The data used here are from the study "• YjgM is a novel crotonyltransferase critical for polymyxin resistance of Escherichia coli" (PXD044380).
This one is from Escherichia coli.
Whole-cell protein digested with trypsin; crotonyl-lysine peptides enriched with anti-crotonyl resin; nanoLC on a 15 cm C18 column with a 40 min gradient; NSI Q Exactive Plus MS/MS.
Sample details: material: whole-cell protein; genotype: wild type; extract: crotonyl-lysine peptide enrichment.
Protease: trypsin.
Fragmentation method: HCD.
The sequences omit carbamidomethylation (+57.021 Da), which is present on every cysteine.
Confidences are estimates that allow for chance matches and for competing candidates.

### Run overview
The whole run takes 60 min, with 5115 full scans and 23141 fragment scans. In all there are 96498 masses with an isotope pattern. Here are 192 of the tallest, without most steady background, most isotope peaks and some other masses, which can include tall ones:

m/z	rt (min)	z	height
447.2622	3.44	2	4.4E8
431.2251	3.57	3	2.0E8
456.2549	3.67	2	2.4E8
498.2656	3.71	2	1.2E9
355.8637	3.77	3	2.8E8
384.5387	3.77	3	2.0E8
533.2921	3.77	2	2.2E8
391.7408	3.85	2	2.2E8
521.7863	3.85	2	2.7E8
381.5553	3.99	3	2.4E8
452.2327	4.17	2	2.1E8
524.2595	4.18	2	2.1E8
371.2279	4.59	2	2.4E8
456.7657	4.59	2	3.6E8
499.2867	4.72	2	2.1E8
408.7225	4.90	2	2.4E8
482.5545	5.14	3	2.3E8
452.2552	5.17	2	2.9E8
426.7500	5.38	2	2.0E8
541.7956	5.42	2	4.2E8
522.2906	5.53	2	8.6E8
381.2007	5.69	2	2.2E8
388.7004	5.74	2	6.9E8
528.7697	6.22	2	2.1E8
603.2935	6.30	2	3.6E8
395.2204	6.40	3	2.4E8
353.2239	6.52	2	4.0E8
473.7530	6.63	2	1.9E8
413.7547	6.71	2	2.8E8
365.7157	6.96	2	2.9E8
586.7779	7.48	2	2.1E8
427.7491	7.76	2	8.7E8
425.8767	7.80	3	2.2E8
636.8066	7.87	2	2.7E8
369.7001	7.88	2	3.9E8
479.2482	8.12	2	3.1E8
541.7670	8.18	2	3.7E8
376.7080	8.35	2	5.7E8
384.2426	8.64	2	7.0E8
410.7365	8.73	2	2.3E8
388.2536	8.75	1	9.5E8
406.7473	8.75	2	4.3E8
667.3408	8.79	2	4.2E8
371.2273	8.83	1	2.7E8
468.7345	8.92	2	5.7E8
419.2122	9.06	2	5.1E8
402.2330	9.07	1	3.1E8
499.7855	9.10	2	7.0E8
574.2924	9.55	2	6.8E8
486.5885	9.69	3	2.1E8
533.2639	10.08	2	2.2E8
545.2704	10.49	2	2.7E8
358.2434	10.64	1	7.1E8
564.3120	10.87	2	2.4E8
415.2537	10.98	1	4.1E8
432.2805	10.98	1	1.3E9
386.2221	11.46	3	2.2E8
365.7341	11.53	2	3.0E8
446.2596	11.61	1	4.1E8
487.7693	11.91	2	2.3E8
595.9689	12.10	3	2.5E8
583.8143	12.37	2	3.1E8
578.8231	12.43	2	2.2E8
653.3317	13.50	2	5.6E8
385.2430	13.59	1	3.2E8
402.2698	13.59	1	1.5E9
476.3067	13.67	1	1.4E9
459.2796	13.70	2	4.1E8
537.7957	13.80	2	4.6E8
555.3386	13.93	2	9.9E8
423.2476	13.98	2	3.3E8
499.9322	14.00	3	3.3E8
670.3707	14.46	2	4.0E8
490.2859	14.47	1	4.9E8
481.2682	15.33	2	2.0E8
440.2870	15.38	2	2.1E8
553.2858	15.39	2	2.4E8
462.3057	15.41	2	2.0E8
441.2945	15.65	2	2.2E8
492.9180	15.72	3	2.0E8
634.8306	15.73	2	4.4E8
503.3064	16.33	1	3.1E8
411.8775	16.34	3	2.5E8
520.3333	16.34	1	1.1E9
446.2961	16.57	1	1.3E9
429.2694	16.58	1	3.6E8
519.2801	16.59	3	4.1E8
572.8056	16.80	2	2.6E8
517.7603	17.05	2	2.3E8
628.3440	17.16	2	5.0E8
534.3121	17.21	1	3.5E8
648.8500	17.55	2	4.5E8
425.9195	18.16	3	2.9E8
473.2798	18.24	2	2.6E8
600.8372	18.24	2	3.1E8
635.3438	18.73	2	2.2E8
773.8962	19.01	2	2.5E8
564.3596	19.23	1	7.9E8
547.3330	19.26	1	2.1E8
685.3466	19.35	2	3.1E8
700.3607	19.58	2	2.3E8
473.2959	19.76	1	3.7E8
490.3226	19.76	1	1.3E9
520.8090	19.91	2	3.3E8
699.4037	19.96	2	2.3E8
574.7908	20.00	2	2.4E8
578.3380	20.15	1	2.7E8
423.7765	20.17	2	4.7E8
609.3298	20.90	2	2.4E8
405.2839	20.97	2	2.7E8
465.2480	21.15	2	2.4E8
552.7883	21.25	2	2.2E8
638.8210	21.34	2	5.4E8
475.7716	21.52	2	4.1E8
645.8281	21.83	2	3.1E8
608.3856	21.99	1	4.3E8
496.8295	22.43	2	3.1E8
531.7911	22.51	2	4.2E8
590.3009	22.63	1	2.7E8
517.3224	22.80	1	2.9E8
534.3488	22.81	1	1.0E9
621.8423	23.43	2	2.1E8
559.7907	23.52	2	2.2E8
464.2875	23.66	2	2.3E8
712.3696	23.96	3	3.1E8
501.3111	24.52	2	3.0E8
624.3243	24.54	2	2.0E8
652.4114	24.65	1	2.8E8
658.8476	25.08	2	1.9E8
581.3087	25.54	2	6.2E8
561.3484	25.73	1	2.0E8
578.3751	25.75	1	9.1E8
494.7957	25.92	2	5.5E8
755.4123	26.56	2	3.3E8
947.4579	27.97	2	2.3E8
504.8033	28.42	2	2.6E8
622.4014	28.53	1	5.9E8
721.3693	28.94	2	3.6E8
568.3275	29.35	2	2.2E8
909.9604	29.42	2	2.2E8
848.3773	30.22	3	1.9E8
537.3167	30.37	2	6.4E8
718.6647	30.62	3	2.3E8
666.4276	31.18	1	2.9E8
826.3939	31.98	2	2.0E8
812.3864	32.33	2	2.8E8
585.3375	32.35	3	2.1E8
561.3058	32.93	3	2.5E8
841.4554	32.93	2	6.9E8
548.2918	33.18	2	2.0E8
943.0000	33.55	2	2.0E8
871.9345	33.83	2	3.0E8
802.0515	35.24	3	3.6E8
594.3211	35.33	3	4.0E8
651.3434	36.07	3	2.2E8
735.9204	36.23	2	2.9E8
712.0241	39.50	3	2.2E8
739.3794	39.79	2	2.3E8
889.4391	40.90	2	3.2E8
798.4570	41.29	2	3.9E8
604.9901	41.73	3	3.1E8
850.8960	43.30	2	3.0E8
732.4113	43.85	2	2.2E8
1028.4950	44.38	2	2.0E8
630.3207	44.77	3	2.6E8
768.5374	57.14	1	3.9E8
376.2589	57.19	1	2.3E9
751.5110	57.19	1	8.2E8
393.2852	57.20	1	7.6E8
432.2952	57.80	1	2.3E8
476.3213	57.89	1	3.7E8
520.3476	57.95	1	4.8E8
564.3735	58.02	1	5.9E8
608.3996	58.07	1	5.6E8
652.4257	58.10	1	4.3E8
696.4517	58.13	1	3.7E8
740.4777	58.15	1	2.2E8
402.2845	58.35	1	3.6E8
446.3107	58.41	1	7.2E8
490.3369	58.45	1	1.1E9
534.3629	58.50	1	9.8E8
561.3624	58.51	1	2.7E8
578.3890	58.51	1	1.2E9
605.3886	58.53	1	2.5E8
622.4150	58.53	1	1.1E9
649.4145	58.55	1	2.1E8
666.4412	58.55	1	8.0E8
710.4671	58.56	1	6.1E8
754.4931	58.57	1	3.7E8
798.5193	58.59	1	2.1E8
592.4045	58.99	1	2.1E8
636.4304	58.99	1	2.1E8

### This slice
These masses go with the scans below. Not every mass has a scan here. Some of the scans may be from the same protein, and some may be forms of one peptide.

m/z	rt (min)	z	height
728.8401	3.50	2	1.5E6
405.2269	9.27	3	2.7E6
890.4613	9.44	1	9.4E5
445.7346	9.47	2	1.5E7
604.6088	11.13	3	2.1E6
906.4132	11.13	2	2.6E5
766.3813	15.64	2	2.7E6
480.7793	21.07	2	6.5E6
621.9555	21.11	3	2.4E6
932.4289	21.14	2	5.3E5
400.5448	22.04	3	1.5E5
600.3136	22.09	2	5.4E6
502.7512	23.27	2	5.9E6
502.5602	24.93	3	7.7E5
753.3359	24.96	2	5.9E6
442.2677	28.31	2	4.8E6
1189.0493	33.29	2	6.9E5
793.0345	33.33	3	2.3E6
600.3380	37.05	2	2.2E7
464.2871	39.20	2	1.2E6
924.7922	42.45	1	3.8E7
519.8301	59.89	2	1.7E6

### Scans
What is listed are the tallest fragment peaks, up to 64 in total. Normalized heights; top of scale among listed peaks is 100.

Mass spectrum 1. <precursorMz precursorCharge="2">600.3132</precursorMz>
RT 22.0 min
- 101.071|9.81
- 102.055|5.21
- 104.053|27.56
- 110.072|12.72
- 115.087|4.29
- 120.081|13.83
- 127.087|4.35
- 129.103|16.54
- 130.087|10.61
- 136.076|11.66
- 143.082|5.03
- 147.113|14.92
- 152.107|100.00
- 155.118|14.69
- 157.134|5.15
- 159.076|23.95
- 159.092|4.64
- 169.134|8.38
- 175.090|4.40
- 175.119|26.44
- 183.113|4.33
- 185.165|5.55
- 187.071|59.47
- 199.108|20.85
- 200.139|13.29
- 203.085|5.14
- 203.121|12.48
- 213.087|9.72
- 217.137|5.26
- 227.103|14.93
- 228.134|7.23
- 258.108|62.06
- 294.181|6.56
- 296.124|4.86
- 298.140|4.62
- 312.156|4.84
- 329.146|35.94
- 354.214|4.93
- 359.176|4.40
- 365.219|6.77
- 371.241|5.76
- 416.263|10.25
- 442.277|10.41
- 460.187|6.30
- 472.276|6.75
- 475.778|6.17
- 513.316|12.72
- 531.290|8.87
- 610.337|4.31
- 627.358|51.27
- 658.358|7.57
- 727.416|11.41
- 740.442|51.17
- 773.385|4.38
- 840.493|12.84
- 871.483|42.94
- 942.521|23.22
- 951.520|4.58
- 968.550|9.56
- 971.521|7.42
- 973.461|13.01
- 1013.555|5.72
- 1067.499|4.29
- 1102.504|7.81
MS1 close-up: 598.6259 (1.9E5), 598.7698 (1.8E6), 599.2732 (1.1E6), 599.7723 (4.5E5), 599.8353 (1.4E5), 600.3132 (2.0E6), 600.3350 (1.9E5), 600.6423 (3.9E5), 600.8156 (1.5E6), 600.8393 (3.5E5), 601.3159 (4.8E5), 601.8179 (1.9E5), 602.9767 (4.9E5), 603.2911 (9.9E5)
Fragment ions: 175.119 (y1), 371.241 (y2), 442.277 (y3), 513.316 (y4), 627.358 (y5), 740.442 (y6), 871.483 (y7), 942.521 (y8), 1013.555 (y9), 187.071 (b2), 258.108 (b3), 329.146 (b4), 460.187 (b5), 354.214 (y2-NH3), 610.337 (y5-NH3), 159.076 (a2), 115.087 (AA-CO internal), 143.082 (AA internal), 175.090 (AM-CO internal), 200.139 (IN-CO internal), 203.085 (AM internal), 228.134 (IN internal), 359.176 (MIN internal), 104.053 (imm. M)
Sequence: DAAAMINAAK[+68.0262]R
How sure: very likely, 90%

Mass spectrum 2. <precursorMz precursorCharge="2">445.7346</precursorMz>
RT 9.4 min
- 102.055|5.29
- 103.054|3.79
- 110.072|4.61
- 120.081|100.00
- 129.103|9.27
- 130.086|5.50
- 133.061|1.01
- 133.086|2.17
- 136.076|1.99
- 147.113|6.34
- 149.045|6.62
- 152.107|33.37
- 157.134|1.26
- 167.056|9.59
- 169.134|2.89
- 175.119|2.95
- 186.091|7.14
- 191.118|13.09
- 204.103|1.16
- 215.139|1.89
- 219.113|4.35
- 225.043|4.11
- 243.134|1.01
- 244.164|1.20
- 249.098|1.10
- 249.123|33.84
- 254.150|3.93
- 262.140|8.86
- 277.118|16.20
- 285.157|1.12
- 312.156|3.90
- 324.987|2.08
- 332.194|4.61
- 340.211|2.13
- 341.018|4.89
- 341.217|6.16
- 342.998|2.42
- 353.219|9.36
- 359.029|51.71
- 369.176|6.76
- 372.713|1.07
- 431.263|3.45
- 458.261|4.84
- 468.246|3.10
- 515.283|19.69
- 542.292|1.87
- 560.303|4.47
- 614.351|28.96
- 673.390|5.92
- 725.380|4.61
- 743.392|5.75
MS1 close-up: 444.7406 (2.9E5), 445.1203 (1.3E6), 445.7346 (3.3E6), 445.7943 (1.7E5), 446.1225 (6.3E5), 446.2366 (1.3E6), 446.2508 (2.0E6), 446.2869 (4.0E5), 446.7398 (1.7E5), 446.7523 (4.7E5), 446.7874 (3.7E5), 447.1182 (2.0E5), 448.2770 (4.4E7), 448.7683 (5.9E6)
Fragment ions: 147.113 (y1), 262.140 (y2), 458.261 (y3), 515.283 (y4), 614.351 (y5), 743.392 (y6), 277.118 (b2), 129.103 (y1-H2O), 130.086 (y1-NH3), 725.380 (y6-H2O), 249.123 (a2), 254.150 (GK[+68.0262] internal), 312.156 (K[+68.0262]D internal), 353.219 (VGK[+68.0262] internal), 369.176 (GK[+68.0262]D internal), 468.246 (VGK[+68.0262]D internal), 102.055 (imm. E), 120.081 (imm. F)
Sequence: FEVGK[+68.0262]DK
How sure: near certain, 98%

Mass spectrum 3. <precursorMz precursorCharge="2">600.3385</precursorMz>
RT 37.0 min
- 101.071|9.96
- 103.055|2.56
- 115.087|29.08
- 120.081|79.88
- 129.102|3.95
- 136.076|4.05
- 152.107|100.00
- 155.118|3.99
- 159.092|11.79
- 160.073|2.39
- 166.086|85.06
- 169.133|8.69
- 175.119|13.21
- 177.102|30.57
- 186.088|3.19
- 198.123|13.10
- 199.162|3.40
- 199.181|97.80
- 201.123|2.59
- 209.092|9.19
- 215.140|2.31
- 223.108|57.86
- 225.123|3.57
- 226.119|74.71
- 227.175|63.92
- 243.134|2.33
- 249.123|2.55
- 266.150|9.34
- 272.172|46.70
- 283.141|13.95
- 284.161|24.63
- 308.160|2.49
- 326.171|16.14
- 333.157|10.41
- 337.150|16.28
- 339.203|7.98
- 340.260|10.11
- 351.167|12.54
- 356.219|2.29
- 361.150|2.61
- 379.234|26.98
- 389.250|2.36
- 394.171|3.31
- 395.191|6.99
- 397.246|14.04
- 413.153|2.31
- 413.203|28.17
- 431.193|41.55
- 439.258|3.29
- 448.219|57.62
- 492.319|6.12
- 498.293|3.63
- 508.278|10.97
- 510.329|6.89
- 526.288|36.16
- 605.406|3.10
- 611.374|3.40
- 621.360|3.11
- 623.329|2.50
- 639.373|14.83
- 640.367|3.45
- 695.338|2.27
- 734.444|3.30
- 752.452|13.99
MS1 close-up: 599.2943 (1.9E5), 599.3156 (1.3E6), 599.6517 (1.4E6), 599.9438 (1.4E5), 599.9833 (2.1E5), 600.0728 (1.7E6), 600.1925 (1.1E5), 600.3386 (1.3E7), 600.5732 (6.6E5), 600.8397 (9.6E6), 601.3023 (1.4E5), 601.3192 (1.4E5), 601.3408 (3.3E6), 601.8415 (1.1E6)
Fragment ions: nothing assigned
Sequence: no confident match

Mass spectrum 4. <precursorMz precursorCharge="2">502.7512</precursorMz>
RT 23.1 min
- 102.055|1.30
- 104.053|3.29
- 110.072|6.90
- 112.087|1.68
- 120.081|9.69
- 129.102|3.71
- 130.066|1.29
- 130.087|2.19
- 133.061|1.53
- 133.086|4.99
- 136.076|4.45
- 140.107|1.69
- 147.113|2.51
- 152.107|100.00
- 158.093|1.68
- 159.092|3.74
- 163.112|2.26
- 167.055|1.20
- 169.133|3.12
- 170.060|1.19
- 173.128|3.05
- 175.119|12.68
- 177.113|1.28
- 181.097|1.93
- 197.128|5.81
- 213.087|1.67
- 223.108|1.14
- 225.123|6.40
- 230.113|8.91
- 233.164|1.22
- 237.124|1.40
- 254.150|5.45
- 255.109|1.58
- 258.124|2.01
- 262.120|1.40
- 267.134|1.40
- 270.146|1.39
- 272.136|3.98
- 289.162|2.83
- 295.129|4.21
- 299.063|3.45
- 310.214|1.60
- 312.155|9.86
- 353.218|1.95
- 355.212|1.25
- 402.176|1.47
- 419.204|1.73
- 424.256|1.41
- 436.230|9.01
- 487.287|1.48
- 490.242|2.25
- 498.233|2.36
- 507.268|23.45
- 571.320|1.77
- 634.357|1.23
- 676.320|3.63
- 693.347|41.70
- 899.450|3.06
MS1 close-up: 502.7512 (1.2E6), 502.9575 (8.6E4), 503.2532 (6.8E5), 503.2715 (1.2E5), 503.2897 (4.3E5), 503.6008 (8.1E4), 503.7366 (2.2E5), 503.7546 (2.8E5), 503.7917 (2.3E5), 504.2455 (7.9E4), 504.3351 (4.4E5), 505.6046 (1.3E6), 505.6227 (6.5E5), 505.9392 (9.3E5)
Fragment ions: 175.119 (y1), 289.162 (y2), 436.230 (y3), 507.268 (y4), 693.347 (y5), 312.155 (b2), 498.233 (b3), 158.093 (y1-NH3), 272.136 (y2-NH3), 419.204 (y3-NH3), 490.242 (y4-NH3), 676.320 (y5-NH3), 295.129 (b2-NH3), 112.087 (imm. R-NH3), 120.081 (imm. F), 159.092 (imm. W)
Sequence: DK[+68.0262]WAFNR
How sure: near certain, 99%

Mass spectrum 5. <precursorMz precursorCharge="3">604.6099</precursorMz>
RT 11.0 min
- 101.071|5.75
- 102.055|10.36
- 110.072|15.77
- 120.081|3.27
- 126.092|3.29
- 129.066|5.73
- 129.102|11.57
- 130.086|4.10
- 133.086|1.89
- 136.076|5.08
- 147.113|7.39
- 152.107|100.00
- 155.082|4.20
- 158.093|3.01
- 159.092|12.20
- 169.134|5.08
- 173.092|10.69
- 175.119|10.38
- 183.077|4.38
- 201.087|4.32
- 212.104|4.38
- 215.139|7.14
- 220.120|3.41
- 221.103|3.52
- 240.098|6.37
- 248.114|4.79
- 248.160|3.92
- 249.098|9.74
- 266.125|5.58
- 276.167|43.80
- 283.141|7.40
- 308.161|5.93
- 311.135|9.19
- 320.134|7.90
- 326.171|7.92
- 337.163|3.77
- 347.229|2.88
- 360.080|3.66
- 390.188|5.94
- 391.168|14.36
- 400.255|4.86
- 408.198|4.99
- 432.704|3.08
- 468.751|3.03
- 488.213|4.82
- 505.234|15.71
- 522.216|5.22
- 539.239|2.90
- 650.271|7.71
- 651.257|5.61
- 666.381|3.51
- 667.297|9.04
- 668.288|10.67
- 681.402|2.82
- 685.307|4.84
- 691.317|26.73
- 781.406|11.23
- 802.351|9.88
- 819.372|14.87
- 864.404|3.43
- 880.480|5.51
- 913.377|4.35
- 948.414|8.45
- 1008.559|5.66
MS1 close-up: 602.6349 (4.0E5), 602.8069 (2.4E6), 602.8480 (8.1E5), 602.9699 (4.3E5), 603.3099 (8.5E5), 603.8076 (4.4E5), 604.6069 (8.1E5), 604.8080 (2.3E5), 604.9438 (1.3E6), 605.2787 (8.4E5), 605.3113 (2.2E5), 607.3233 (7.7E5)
Fragment ions: 175.119 (y1), 276.167 (y2), 505.234 (y4), 691.317 (y5), 819.372 (y6), 948.414 (y7), 266.125 (b2), 337.163 (b3), 408.198 (b4), 539.239 (b5), 668.288 (b6), 864.404 (b7), 432.704 (b7++), 158.093 (y1-NH3), 488.213 (y4-NH3), 802.351 (y6-NH3), 248.114 (b2-H2O), 249.098 (b2-NH3), 320.134 (b3-NH3), 390.188 (b4-H2O), 391.168 (b4-NH3), 522.216 (b5-NH3), 650.271 (b6-H2O), 651.257 (b6-NH3), 101.071 (a1), 308.161 (EK[+68.0262]-H2O internal), 326.171 (EK[+68.0262] internal), 102.055 (imm. E), 110.072 (imm. H), 159.092 (imm. W)
Sequence: QHAAMEK[+68.0262]EQWNDTR
How sure: near certain, 99%

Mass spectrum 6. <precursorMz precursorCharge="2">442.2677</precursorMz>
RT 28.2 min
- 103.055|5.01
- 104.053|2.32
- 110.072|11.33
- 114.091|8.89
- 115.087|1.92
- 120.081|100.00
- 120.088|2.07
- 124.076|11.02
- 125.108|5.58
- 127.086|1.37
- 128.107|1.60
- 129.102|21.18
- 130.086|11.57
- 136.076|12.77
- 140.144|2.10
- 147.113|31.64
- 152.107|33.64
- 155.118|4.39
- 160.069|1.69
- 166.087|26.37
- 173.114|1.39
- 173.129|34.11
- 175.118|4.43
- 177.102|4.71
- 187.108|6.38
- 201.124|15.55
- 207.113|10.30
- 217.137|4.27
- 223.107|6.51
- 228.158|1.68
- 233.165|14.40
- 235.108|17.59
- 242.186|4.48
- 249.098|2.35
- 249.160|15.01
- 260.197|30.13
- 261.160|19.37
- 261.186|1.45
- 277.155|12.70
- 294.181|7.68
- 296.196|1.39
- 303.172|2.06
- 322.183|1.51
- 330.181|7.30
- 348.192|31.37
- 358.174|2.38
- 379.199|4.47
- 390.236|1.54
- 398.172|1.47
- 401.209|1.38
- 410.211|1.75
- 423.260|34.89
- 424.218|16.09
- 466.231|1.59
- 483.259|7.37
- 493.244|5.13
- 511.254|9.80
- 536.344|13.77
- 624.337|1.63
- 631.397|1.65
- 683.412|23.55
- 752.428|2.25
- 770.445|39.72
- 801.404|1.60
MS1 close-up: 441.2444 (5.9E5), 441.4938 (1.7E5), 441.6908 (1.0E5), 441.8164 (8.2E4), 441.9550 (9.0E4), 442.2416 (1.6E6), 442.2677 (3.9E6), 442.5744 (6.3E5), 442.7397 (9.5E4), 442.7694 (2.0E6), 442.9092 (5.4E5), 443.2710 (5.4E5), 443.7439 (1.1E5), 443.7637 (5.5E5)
Fragment ions: nothing assigned
Sequence: no reliable match

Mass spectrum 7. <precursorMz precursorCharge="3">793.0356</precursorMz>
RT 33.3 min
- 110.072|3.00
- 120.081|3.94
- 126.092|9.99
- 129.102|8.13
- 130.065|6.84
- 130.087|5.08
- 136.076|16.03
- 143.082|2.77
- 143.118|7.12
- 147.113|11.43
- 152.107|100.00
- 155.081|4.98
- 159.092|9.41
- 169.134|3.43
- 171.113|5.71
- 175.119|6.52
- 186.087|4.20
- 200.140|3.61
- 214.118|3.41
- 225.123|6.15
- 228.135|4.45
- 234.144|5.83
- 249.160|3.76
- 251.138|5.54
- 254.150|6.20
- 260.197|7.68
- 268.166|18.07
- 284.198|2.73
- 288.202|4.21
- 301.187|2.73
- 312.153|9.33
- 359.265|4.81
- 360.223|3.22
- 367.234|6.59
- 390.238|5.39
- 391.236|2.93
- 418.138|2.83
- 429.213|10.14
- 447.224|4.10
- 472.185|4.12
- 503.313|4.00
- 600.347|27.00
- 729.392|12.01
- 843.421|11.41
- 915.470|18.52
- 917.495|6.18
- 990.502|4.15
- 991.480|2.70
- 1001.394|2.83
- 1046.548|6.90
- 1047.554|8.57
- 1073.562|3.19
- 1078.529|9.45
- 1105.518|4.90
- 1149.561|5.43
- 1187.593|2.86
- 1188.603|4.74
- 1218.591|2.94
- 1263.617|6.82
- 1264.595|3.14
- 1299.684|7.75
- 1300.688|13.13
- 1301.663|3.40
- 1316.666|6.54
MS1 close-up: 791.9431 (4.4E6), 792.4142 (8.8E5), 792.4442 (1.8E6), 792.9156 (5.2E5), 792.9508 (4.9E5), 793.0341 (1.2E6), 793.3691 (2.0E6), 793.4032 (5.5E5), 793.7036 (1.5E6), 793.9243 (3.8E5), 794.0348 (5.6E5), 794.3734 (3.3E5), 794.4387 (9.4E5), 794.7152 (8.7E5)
Fragment ions: 175.119 (y1), 288.202 (y2), 600.347 (y5), 729.392 (y6), 915.470 (y7), 1078.529 (y8), 1149.561 (y9), 1263.617 (y10), 312.153 (b2), 472.185 (b3), 1001.394 (b8), 418.138 (CEQ internal), 136.076 (imm. Y), 159.092 (imm. W)
Sequence: DK[+68.0262]CEQSANINAYWEPNTLR
How sure: near certain, 99%

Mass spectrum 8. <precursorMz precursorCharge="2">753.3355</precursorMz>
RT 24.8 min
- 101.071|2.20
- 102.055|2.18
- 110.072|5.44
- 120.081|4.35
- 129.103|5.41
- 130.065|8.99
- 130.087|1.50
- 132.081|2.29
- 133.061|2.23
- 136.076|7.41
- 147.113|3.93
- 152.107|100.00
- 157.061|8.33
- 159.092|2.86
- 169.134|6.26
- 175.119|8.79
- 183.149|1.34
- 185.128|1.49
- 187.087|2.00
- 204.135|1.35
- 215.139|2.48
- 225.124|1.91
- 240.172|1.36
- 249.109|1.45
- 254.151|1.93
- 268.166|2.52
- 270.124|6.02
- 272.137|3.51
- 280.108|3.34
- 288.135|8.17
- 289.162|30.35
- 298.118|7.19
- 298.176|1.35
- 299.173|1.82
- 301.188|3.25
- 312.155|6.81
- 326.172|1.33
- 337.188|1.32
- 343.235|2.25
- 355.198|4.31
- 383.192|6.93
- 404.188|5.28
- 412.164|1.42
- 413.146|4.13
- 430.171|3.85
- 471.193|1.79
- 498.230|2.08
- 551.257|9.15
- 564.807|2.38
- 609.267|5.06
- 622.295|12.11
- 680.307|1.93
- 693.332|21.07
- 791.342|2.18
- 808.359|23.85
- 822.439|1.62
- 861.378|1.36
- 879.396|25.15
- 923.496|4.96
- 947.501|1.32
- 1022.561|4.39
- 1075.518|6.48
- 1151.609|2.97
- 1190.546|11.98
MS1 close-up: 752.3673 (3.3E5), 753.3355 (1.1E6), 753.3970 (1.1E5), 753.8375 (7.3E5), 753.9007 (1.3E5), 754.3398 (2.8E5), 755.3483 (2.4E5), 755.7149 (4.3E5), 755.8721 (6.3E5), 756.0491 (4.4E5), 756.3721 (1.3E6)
Fragment ions: 175.119 (y1), 289.162 (y2), 404.188 (y3), 551.257 (y4), 622.295 (y5), 693.332 (y6), 808.359 (y7), 879.396 (y8), 1075.518 (y9), 1190.546 (y10), 272.137 (y2-NH3), 861.378 (y8-H2O), 298.118 (b2-H2O), 413.146 (b3-H2O), 680.307 (b5-H2O), 102.055 (a1), 288.135 (a2), 240.172 (K[+68.0262]A-CO internal), 268.166 (K[+68.0262]A internal), 312.155 (DK[+68.0262] internal), 383.192 (DK[+68.0262]A internal), 120.081 (imm. F), 159.092 (imm. W)
Sequence: EWDK[+68.0262]ADAAFDNR
How sure: near certain, 99%

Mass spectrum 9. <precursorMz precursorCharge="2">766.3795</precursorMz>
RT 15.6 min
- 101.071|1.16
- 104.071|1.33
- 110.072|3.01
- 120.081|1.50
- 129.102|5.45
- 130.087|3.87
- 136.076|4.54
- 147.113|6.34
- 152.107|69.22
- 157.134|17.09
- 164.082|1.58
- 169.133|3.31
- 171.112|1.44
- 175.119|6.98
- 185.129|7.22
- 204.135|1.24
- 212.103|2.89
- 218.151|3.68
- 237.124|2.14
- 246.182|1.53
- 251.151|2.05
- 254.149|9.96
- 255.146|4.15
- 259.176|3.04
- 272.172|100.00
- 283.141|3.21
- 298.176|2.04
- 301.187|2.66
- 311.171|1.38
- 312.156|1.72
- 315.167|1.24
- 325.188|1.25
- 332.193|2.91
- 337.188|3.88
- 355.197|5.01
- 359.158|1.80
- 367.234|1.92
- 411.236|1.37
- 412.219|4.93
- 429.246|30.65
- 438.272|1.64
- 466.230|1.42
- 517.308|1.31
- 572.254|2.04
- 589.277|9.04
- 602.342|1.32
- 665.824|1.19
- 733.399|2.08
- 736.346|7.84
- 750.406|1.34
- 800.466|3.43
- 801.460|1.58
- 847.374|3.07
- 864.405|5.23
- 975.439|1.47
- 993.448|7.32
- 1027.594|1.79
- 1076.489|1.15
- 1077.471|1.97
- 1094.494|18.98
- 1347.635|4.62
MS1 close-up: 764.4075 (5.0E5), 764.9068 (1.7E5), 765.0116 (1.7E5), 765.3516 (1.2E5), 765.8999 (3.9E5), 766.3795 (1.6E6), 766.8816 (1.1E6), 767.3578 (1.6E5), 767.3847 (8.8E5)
Fragment ions: 147.113 (y1), 218.151 (y2), 332.193 (y3), 429.246 (y4), 589.277 (y5), 736.346 (y6), 864.405 (y7), 993.448 (y8), 1094.494 (y9), 1347.635 (y11), 185.129 (b2), 438.272 (b4), 129.102 (y1-H2O), 130.087 (y1-NH3), 315.167 (y3-NH3), 411.236 (y4-H2O), 412.219 (y4-NH3), 572.254 (y5-NH3), 847.374 (y7-NH3), 975.439 (y8-H2O), 1076.489 (y9-H2O), 1077.471 (y9-NH3), 157.134 (a2), 283.141 (PNA internal), 337.188 (GK[+68.0262]T-H2O internal), 355.197 (GK[+68.0262]T internal), 359.158 (TEQ internal), 367.234 (IGK[+68.0262] internal), 101.071 (imm. Q), 120.081 (imm. F)
Sequence: AIGK[+68.0262]TEQFCPNAK
How sure: near certain, 99%

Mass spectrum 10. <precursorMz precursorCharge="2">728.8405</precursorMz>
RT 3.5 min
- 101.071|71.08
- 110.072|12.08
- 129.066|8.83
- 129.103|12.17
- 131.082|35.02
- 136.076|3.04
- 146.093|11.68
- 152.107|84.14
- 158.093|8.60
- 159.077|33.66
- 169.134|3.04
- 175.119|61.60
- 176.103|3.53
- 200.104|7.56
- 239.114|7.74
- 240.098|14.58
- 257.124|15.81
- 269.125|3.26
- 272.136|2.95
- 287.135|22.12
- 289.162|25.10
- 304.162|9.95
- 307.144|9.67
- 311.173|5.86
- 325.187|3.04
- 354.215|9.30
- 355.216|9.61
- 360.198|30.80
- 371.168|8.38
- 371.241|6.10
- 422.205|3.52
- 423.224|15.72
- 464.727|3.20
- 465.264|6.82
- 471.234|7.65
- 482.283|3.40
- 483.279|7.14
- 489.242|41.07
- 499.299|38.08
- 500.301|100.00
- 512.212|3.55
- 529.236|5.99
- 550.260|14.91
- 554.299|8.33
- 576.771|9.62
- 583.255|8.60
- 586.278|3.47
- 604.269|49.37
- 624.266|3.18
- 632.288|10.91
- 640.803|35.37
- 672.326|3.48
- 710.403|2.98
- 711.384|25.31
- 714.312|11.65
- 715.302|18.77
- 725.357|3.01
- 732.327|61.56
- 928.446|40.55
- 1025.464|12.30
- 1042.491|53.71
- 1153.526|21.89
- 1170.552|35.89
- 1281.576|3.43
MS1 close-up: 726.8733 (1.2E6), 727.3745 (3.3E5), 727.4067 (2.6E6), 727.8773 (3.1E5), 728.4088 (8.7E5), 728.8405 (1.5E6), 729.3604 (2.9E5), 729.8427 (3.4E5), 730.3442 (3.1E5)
Fragment ions: 175.119 (y1), 289.162 (y2), 360.198 (y3), 489.242 (y4), 604.269 (y5), 732.327 (y6), 928.446 (y7), 464.727 (y7++), 1042.491 (y8), 1170.552 (y9), 159.077 (b2), 287.135 (b3), 529.236 (b5), 725.357 (b6), 158.093 (y1-NH3), 272.136 (y2-NH3), 471.234 (y4-H2O), 714.312 (y6-H2O), 715.302 (y6-NH3), 1025.464 (y8-NH3), 1153.526 (y9-NH3), 576.771 (y9-H2O++), 1281.576 (y10-NH3), 640.803 (y10-H2O++), 269.125 (b3-H2O), 512.212 (b5-NH3), 131.082 (a2), 200.104 (AQ internal), 257.124 (QQ internal), 311.173 (NK[+68.0262] internal), 325.187 (K[+68.0262]Q internal), 371.168 (QQN internal), 101.071 (imm. Q)
Sequence: SAQQNK[+68.0262]QDEANR
How sure: near certain, 99%

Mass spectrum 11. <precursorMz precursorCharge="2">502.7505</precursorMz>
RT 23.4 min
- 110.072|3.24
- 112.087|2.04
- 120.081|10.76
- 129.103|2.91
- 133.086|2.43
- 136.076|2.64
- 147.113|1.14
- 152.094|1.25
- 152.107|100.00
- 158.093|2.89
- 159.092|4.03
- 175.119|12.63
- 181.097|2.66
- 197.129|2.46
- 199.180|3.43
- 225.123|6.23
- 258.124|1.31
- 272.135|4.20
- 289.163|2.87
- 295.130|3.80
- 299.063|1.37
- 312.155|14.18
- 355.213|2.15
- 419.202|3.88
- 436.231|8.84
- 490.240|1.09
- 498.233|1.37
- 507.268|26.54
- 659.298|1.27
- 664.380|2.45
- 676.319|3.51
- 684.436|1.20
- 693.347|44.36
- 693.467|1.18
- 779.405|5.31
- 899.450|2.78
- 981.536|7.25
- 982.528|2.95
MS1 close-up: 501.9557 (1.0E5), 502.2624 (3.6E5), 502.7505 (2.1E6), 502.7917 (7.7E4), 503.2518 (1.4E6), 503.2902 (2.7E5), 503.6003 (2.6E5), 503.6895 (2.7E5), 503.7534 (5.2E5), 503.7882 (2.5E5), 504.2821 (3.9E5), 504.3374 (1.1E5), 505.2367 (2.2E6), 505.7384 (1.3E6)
Same precursor as scan 4 and at about the same time. Shared peaks include scan 4's b2, b3, y1, y2, y3, y4 and y5.
Fragment ions: 175.119 (y1), 289.163 (y2), 436.231 (y3), 507.268 (y4), 693.347 (y5), 312.155 (b2), 498.233 (b3), 158.093 (y1-NH3), 272.135 (y2-NH3), 419.202 (y3-NH3), 490.240 (y4-NH3), 676.319 (y5-NH3), 295.130 (b2-NH3), 258.124 (WA internal), 112.087 (imm. R-NH3), 120.081 (imm. F), 159.092 (imm. W)
Sequence: DK[+68.0262]WAFNR
How sure: near certain, 99%

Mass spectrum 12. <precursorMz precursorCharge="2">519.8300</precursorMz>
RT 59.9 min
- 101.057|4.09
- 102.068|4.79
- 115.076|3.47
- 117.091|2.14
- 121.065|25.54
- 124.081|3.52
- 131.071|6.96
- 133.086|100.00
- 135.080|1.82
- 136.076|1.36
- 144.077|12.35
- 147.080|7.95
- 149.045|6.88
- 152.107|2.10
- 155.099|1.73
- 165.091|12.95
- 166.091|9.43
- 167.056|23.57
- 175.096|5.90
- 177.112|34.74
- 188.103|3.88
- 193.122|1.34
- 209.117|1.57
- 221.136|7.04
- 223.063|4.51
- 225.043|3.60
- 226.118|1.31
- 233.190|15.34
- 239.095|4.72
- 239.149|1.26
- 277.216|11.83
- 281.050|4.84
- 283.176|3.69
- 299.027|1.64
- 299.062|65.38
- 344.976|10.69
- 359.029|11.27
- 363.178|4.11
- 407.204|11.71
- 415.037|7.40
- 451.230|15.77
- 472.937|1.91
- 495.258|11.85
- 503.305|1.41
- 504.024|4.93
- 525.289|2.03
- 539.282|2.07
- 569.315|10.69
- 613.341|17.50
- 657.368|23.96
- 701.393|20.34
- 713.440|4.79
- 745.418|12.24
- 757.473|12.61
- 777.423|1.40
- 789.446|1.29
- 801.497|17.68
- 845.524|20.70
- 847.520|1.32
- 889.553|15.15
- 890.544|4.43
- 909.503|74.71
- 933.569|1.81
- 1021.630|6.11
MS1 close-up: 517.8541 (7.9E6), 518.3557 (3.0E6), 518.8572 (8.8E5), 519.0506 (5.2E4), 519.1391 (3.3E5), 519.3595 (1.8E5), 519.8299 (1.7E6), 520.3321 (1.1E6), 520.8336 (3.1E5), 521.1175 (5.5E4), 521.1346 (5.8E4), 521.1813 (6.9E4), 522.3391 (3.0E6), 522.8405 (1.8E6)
Fragment ions: nothing assigned
Sequence: none found

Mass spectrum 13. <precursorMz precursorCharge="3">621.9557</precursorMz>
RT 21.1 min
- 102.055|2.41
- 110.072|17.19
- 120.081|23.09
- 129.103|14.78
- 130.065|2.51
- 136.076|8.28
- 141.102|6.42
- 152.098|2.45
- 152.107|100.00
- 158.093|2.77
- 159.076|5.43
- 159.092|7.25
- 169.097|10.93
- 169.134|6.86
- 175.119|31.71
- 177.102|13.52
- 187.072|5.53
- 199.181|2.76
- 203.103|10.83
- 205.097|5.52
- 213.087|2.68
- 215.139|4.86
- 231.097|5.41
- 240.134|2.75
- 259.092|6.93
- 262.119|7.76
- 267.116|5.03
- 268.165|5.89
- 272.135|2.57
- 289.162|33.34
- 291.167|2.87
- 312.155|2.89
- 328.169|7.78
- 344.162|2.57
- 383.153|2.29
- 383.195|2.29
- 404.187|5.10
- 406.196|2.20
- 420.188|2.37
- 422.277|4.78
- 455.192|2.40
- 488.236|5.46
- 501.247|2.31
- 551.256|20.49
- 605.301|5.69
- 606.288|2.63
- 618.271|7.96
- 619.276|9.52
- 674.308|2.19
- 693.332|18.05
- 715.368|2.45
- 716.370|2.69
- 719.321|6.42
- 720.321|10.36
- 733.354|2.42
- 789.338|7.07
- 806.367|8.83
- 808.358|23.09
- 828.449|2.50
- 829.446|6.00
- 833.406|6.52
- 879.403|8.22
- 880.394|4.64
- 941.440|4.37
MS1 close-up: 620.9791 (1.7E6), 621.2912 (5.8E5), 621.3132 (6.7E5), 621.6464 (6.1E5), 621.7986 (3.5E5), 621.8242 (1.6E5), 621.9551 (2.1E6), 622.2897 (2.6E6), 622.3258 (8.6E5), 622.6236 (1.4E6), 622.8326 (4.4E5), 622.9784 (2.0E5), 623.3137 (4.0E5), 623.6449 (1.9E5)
Compared with scan 8, this peptide measures about 358.19 Da heavier. Shared peaks include that scan's y1, y2, y3, y4, y6, y7 and y8.
Fragment ions: 175.119 (y1), 289.162 (y2), 404.187 (y3), 551.256 (y4), 693.332 (y6), 808.358 (y7), 879.403 (y8), 231.097 (b2), 488.236 (b4), 674.308 (b5), 789.338 (b6), 158.093 (y1-NH3), 272.135 (y2-NH3), 213.087 (b2-H2O), 203.103 (a2), 383.195 (DK[+68.0262]A internal), 102.055 (imm. E), 120.081 (imm. F), 159.092 (imm. W)
Sequence: TEKEWDK[+68.0262]ADAAFDNR
How sure: near certain, 98%
Probably co-isolated: GFGFITPDDGSK (2+), giving 205.097 (b2), 262.119 (b3), 291.167 (y3), 406.196 (y4), 618.271 (y6), 719.321 (y7)

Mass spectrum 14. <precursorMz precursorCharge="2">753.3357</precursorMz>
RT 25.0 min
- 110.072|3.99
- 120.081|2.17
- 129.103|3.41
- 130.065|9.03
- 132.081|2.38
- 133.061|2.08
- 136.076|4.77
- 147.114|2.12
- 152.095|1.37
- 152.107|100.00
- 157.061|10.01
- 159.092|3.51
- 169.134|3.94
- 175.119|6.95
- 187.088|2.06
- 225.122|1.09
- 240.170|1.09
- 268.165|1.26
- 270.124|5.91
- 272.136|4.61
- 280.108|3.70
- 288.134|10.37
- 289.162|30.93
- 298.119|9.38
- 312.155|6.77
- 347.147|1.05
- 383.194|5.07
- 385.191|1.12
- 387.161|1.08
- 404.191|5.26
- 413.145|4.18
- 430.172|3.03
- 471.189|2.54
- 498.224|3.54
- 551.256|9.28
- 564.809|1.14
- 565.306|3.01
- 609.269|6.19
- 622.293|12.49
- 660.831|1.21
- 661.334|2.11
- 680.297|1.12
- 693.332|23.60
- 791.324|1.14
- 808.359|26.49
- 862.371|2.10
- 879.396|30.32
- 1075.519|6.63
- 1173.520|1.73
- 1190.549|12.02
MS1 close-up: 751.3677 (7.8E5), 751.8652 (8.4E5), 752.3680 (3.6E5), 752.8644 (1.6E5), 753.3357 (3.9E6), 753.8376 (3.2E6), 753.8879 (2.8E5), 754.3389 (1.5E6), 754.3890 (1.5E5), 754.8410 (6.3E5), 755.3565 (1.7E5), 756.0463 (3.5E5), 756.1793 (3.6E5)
Same precursor as scan 8 and at about the same time. Recurring here: scan 8's y3, y4, y5, y6, y7, y8, y9 and y10.
Fragment ions: 175.119 (y1), 289.162 (y2), 404.191 (y3), 551.256 (y4), 622.293 (y5), 693.332 (y6), 808.359 (y7), 879.396 (y8), 1075.519 (y9), 1190.549 (y10), 272.136 (y2-NH3), 387.161 (y3-NH3), 862.371 (y8-NH3), 1173.520 (y10-NH3), 298.119 (b2-H2O), 413.145 (b3-H2O), 288.134 (a2), 240.170 (K[+68.0262]A-CO internal), 268.165 (K[+68.0262]A internal), 312.155 (DK[+68.0262] internal), 383.194 (DK[+68.0262]A internal), 120.081 (imm. F), 159.092 (imm. W)
Sequence: EWDK[+68.0262]ADAAFDNR
How sure: near certain, 99%

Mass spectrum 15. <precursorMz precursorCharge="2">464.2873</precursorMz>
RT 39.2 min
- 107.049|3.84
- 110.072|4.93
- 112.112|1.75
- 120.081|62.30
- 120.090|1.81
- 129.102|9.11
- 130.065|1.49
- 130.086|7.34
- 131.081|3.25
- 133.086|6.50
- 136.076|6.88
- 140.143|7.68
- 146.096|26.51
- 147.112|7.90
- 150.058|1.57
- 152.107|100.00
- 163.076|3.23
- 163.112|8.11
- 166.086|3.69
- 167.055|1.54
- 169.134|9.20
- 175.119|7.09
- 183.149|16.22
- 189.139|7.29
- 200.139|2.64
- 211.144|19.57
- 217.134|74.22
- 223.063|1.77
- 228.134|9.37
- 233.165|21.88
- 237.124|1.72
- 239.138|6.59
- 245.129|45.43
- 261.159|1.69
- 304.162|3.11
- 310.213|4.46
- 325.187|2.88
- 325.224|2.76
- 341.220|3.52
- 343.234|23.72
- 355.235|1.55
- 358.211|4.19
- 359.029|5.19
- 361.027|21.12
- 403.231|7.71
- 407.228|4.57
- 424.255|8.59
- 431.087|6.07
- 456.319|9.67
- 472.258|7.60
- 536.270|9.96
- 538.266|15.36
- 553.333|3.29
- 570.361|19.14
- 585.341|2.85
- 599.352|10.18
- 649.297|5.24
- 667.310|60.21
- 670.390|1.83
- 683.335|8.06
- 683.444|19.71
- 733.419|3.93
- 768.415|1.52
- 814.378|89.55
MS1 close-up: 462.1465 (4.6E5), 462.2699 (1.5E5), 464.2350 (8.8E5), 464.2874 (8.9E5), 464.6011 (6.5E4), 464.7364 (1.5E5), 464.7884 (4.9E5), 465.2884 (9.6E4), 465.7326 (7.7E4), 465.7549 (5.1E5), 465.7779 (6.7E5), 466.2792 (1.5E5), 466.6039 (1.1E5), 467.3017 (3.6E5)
Fragment ions: nothing assigned
Sequence: unknown

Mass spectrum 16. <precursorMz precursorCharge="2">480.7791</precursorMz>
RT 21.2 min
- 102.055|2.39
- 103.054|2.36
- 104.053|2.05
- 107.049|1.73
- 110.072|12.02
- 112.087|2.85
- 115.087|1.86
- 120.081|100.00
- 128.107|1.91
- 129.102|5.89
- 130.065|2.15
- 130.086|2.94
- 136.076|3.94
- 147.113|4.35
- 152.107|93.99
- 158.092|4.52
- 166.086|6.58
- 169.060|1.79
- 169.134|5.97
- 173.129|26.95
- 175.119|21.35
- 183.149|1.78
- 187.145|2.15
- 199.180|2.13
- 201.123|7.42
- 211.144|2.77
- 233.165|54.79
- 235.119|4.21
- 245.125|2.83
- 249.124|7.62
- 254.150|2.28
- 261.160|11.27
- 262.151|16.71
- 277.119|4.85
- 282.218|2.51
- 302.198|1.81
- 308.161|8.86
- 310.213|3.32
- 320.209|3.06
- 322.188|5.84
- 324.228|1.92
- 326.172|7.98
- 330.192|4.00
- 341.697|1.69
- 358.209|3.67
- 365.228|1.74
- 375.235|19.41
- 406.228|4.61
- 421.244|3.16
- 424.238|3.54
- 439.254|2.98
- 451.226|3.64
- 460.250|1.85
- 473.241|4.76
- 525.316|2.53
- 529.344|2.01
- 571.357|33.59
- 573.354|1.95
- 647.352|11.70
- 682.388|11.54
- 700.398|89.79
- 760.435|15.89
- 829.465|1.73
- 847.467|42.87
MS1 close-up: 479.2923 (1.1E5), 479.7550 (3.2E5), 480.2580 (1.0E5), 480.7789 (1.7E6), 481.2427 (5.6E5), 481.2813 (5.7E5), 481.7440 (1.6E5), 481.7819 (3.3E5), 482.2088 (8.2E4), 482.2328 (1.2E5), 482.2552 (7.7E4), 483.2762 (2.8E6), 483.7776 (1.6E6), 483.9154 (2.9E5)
Fragment ions: 175.119 (y1), 262.151 (y2), 375.235 (y3), 571.357 (y4), 700.398 (y5), 847.467 (y6), 424.238 (y6++), 261.160 (b2), 158.092 (y1-NH3), 245.125 (y2-NH3), 358.209 (y3-NH3), 682.388 (b5-NH3), 341.697 (b5-NH3++), 233.165 (a2), 173.129 (LS-CO internal), 201.123 (LS internal), 249.124 (FE-CO internal), 277.119 (FE internal), 282.218 (K[+68.0262]L-CO internal), 308.161 (EK[+68.0262]-H2O internal), 310.213 (K[+68.0262]L internal), 326.172 (EK[+68.0262] internal), 421.244 (EK[+68.0262]L-H2O internal), 439.254 (EK[+68.0262]L internal), 473.241 (FEK[+68.0262] internal), 102.055 (imm. E), 112.087 (imm. R-NH3), 120.081 (imm. F)
Sequence: LFEK[+68.0262]LSR
How sure: near certain, 99%

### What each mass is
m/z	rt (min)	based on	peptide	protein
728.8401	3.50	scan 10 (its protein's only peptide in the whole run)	SAQQNK[+68.0262]QDEANR	lapB (rests on one peptide)
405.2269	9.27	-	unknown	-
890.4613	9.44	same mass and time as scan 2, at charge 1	FEVGK[+68.0262]DK	yebY
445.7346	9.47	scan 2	FEVGK[+68.0262]DK	yebY
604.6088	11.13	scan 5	QHAAMEK[+68.0262]EQWNDTR	ynfB
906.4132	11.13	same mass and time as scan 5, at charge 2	QHAAMEK[+68.0262]EQWNDTR	ynfB
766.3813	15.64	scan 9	AIGK[+68.0262]TEQFCPNAK	ilvB
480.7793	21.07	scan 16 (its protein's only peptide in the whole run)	LFEK[+68.0262]LSR	pstB (rests on one peptide)
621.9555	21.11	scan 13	TEKEWDK[+68.0262]ADAAFDNR	ynfB
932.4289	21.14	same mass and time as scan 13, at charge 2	TEKEWDK[+68.0262]ADAAFDNR	ynfB
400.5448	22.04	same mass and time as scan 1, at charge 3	DAAAMINAAK[+68.0262]R	ilvB
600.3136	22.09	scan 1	DAAAMINAAK[+68.0262]R	ilvB
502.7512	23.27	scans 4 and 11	DK[+68.0262]WAFNR	yebY
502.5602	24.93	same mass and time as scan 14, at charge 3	EWDK[+68.0262]ADAAFDNR	ynfB
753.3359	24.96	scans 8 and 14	EWDK[+68.0262]ADAAFDNR	ynfB
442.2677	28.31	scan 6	unknown	-
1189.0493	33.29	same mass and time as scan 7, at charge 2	DK[+68.0262]CEQSANINAYWEPNTLR	ynfB
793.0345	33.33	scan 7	DK[+68.0262]CEQSANINAYWEPNTLR	ynfB
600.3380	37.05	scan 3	unknown	-
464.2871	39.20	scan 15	unknown	-
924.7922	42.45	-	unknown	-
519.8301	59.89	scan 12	unknown	-

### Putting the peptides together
- Scans 1 and 9: 2 peptides of Acetolactate synthase isozyme 1 large subunit (ilvB, P08142). These scans cover residues 203-213 and 290-302 of its 562 residues.
- Scans 2, 4 and 11: 2 peptides of Uncharacterized protein YebY (yebY, P64506). These scans cover residues 30-41 of its 113 residues.
- Scans 5, 7, 8, 13 and 14: 4 peptides of UPF0482 protein YnfB (ynfB, P76170). These scans cover residues 45-58 and 68-101 of its 113 residues.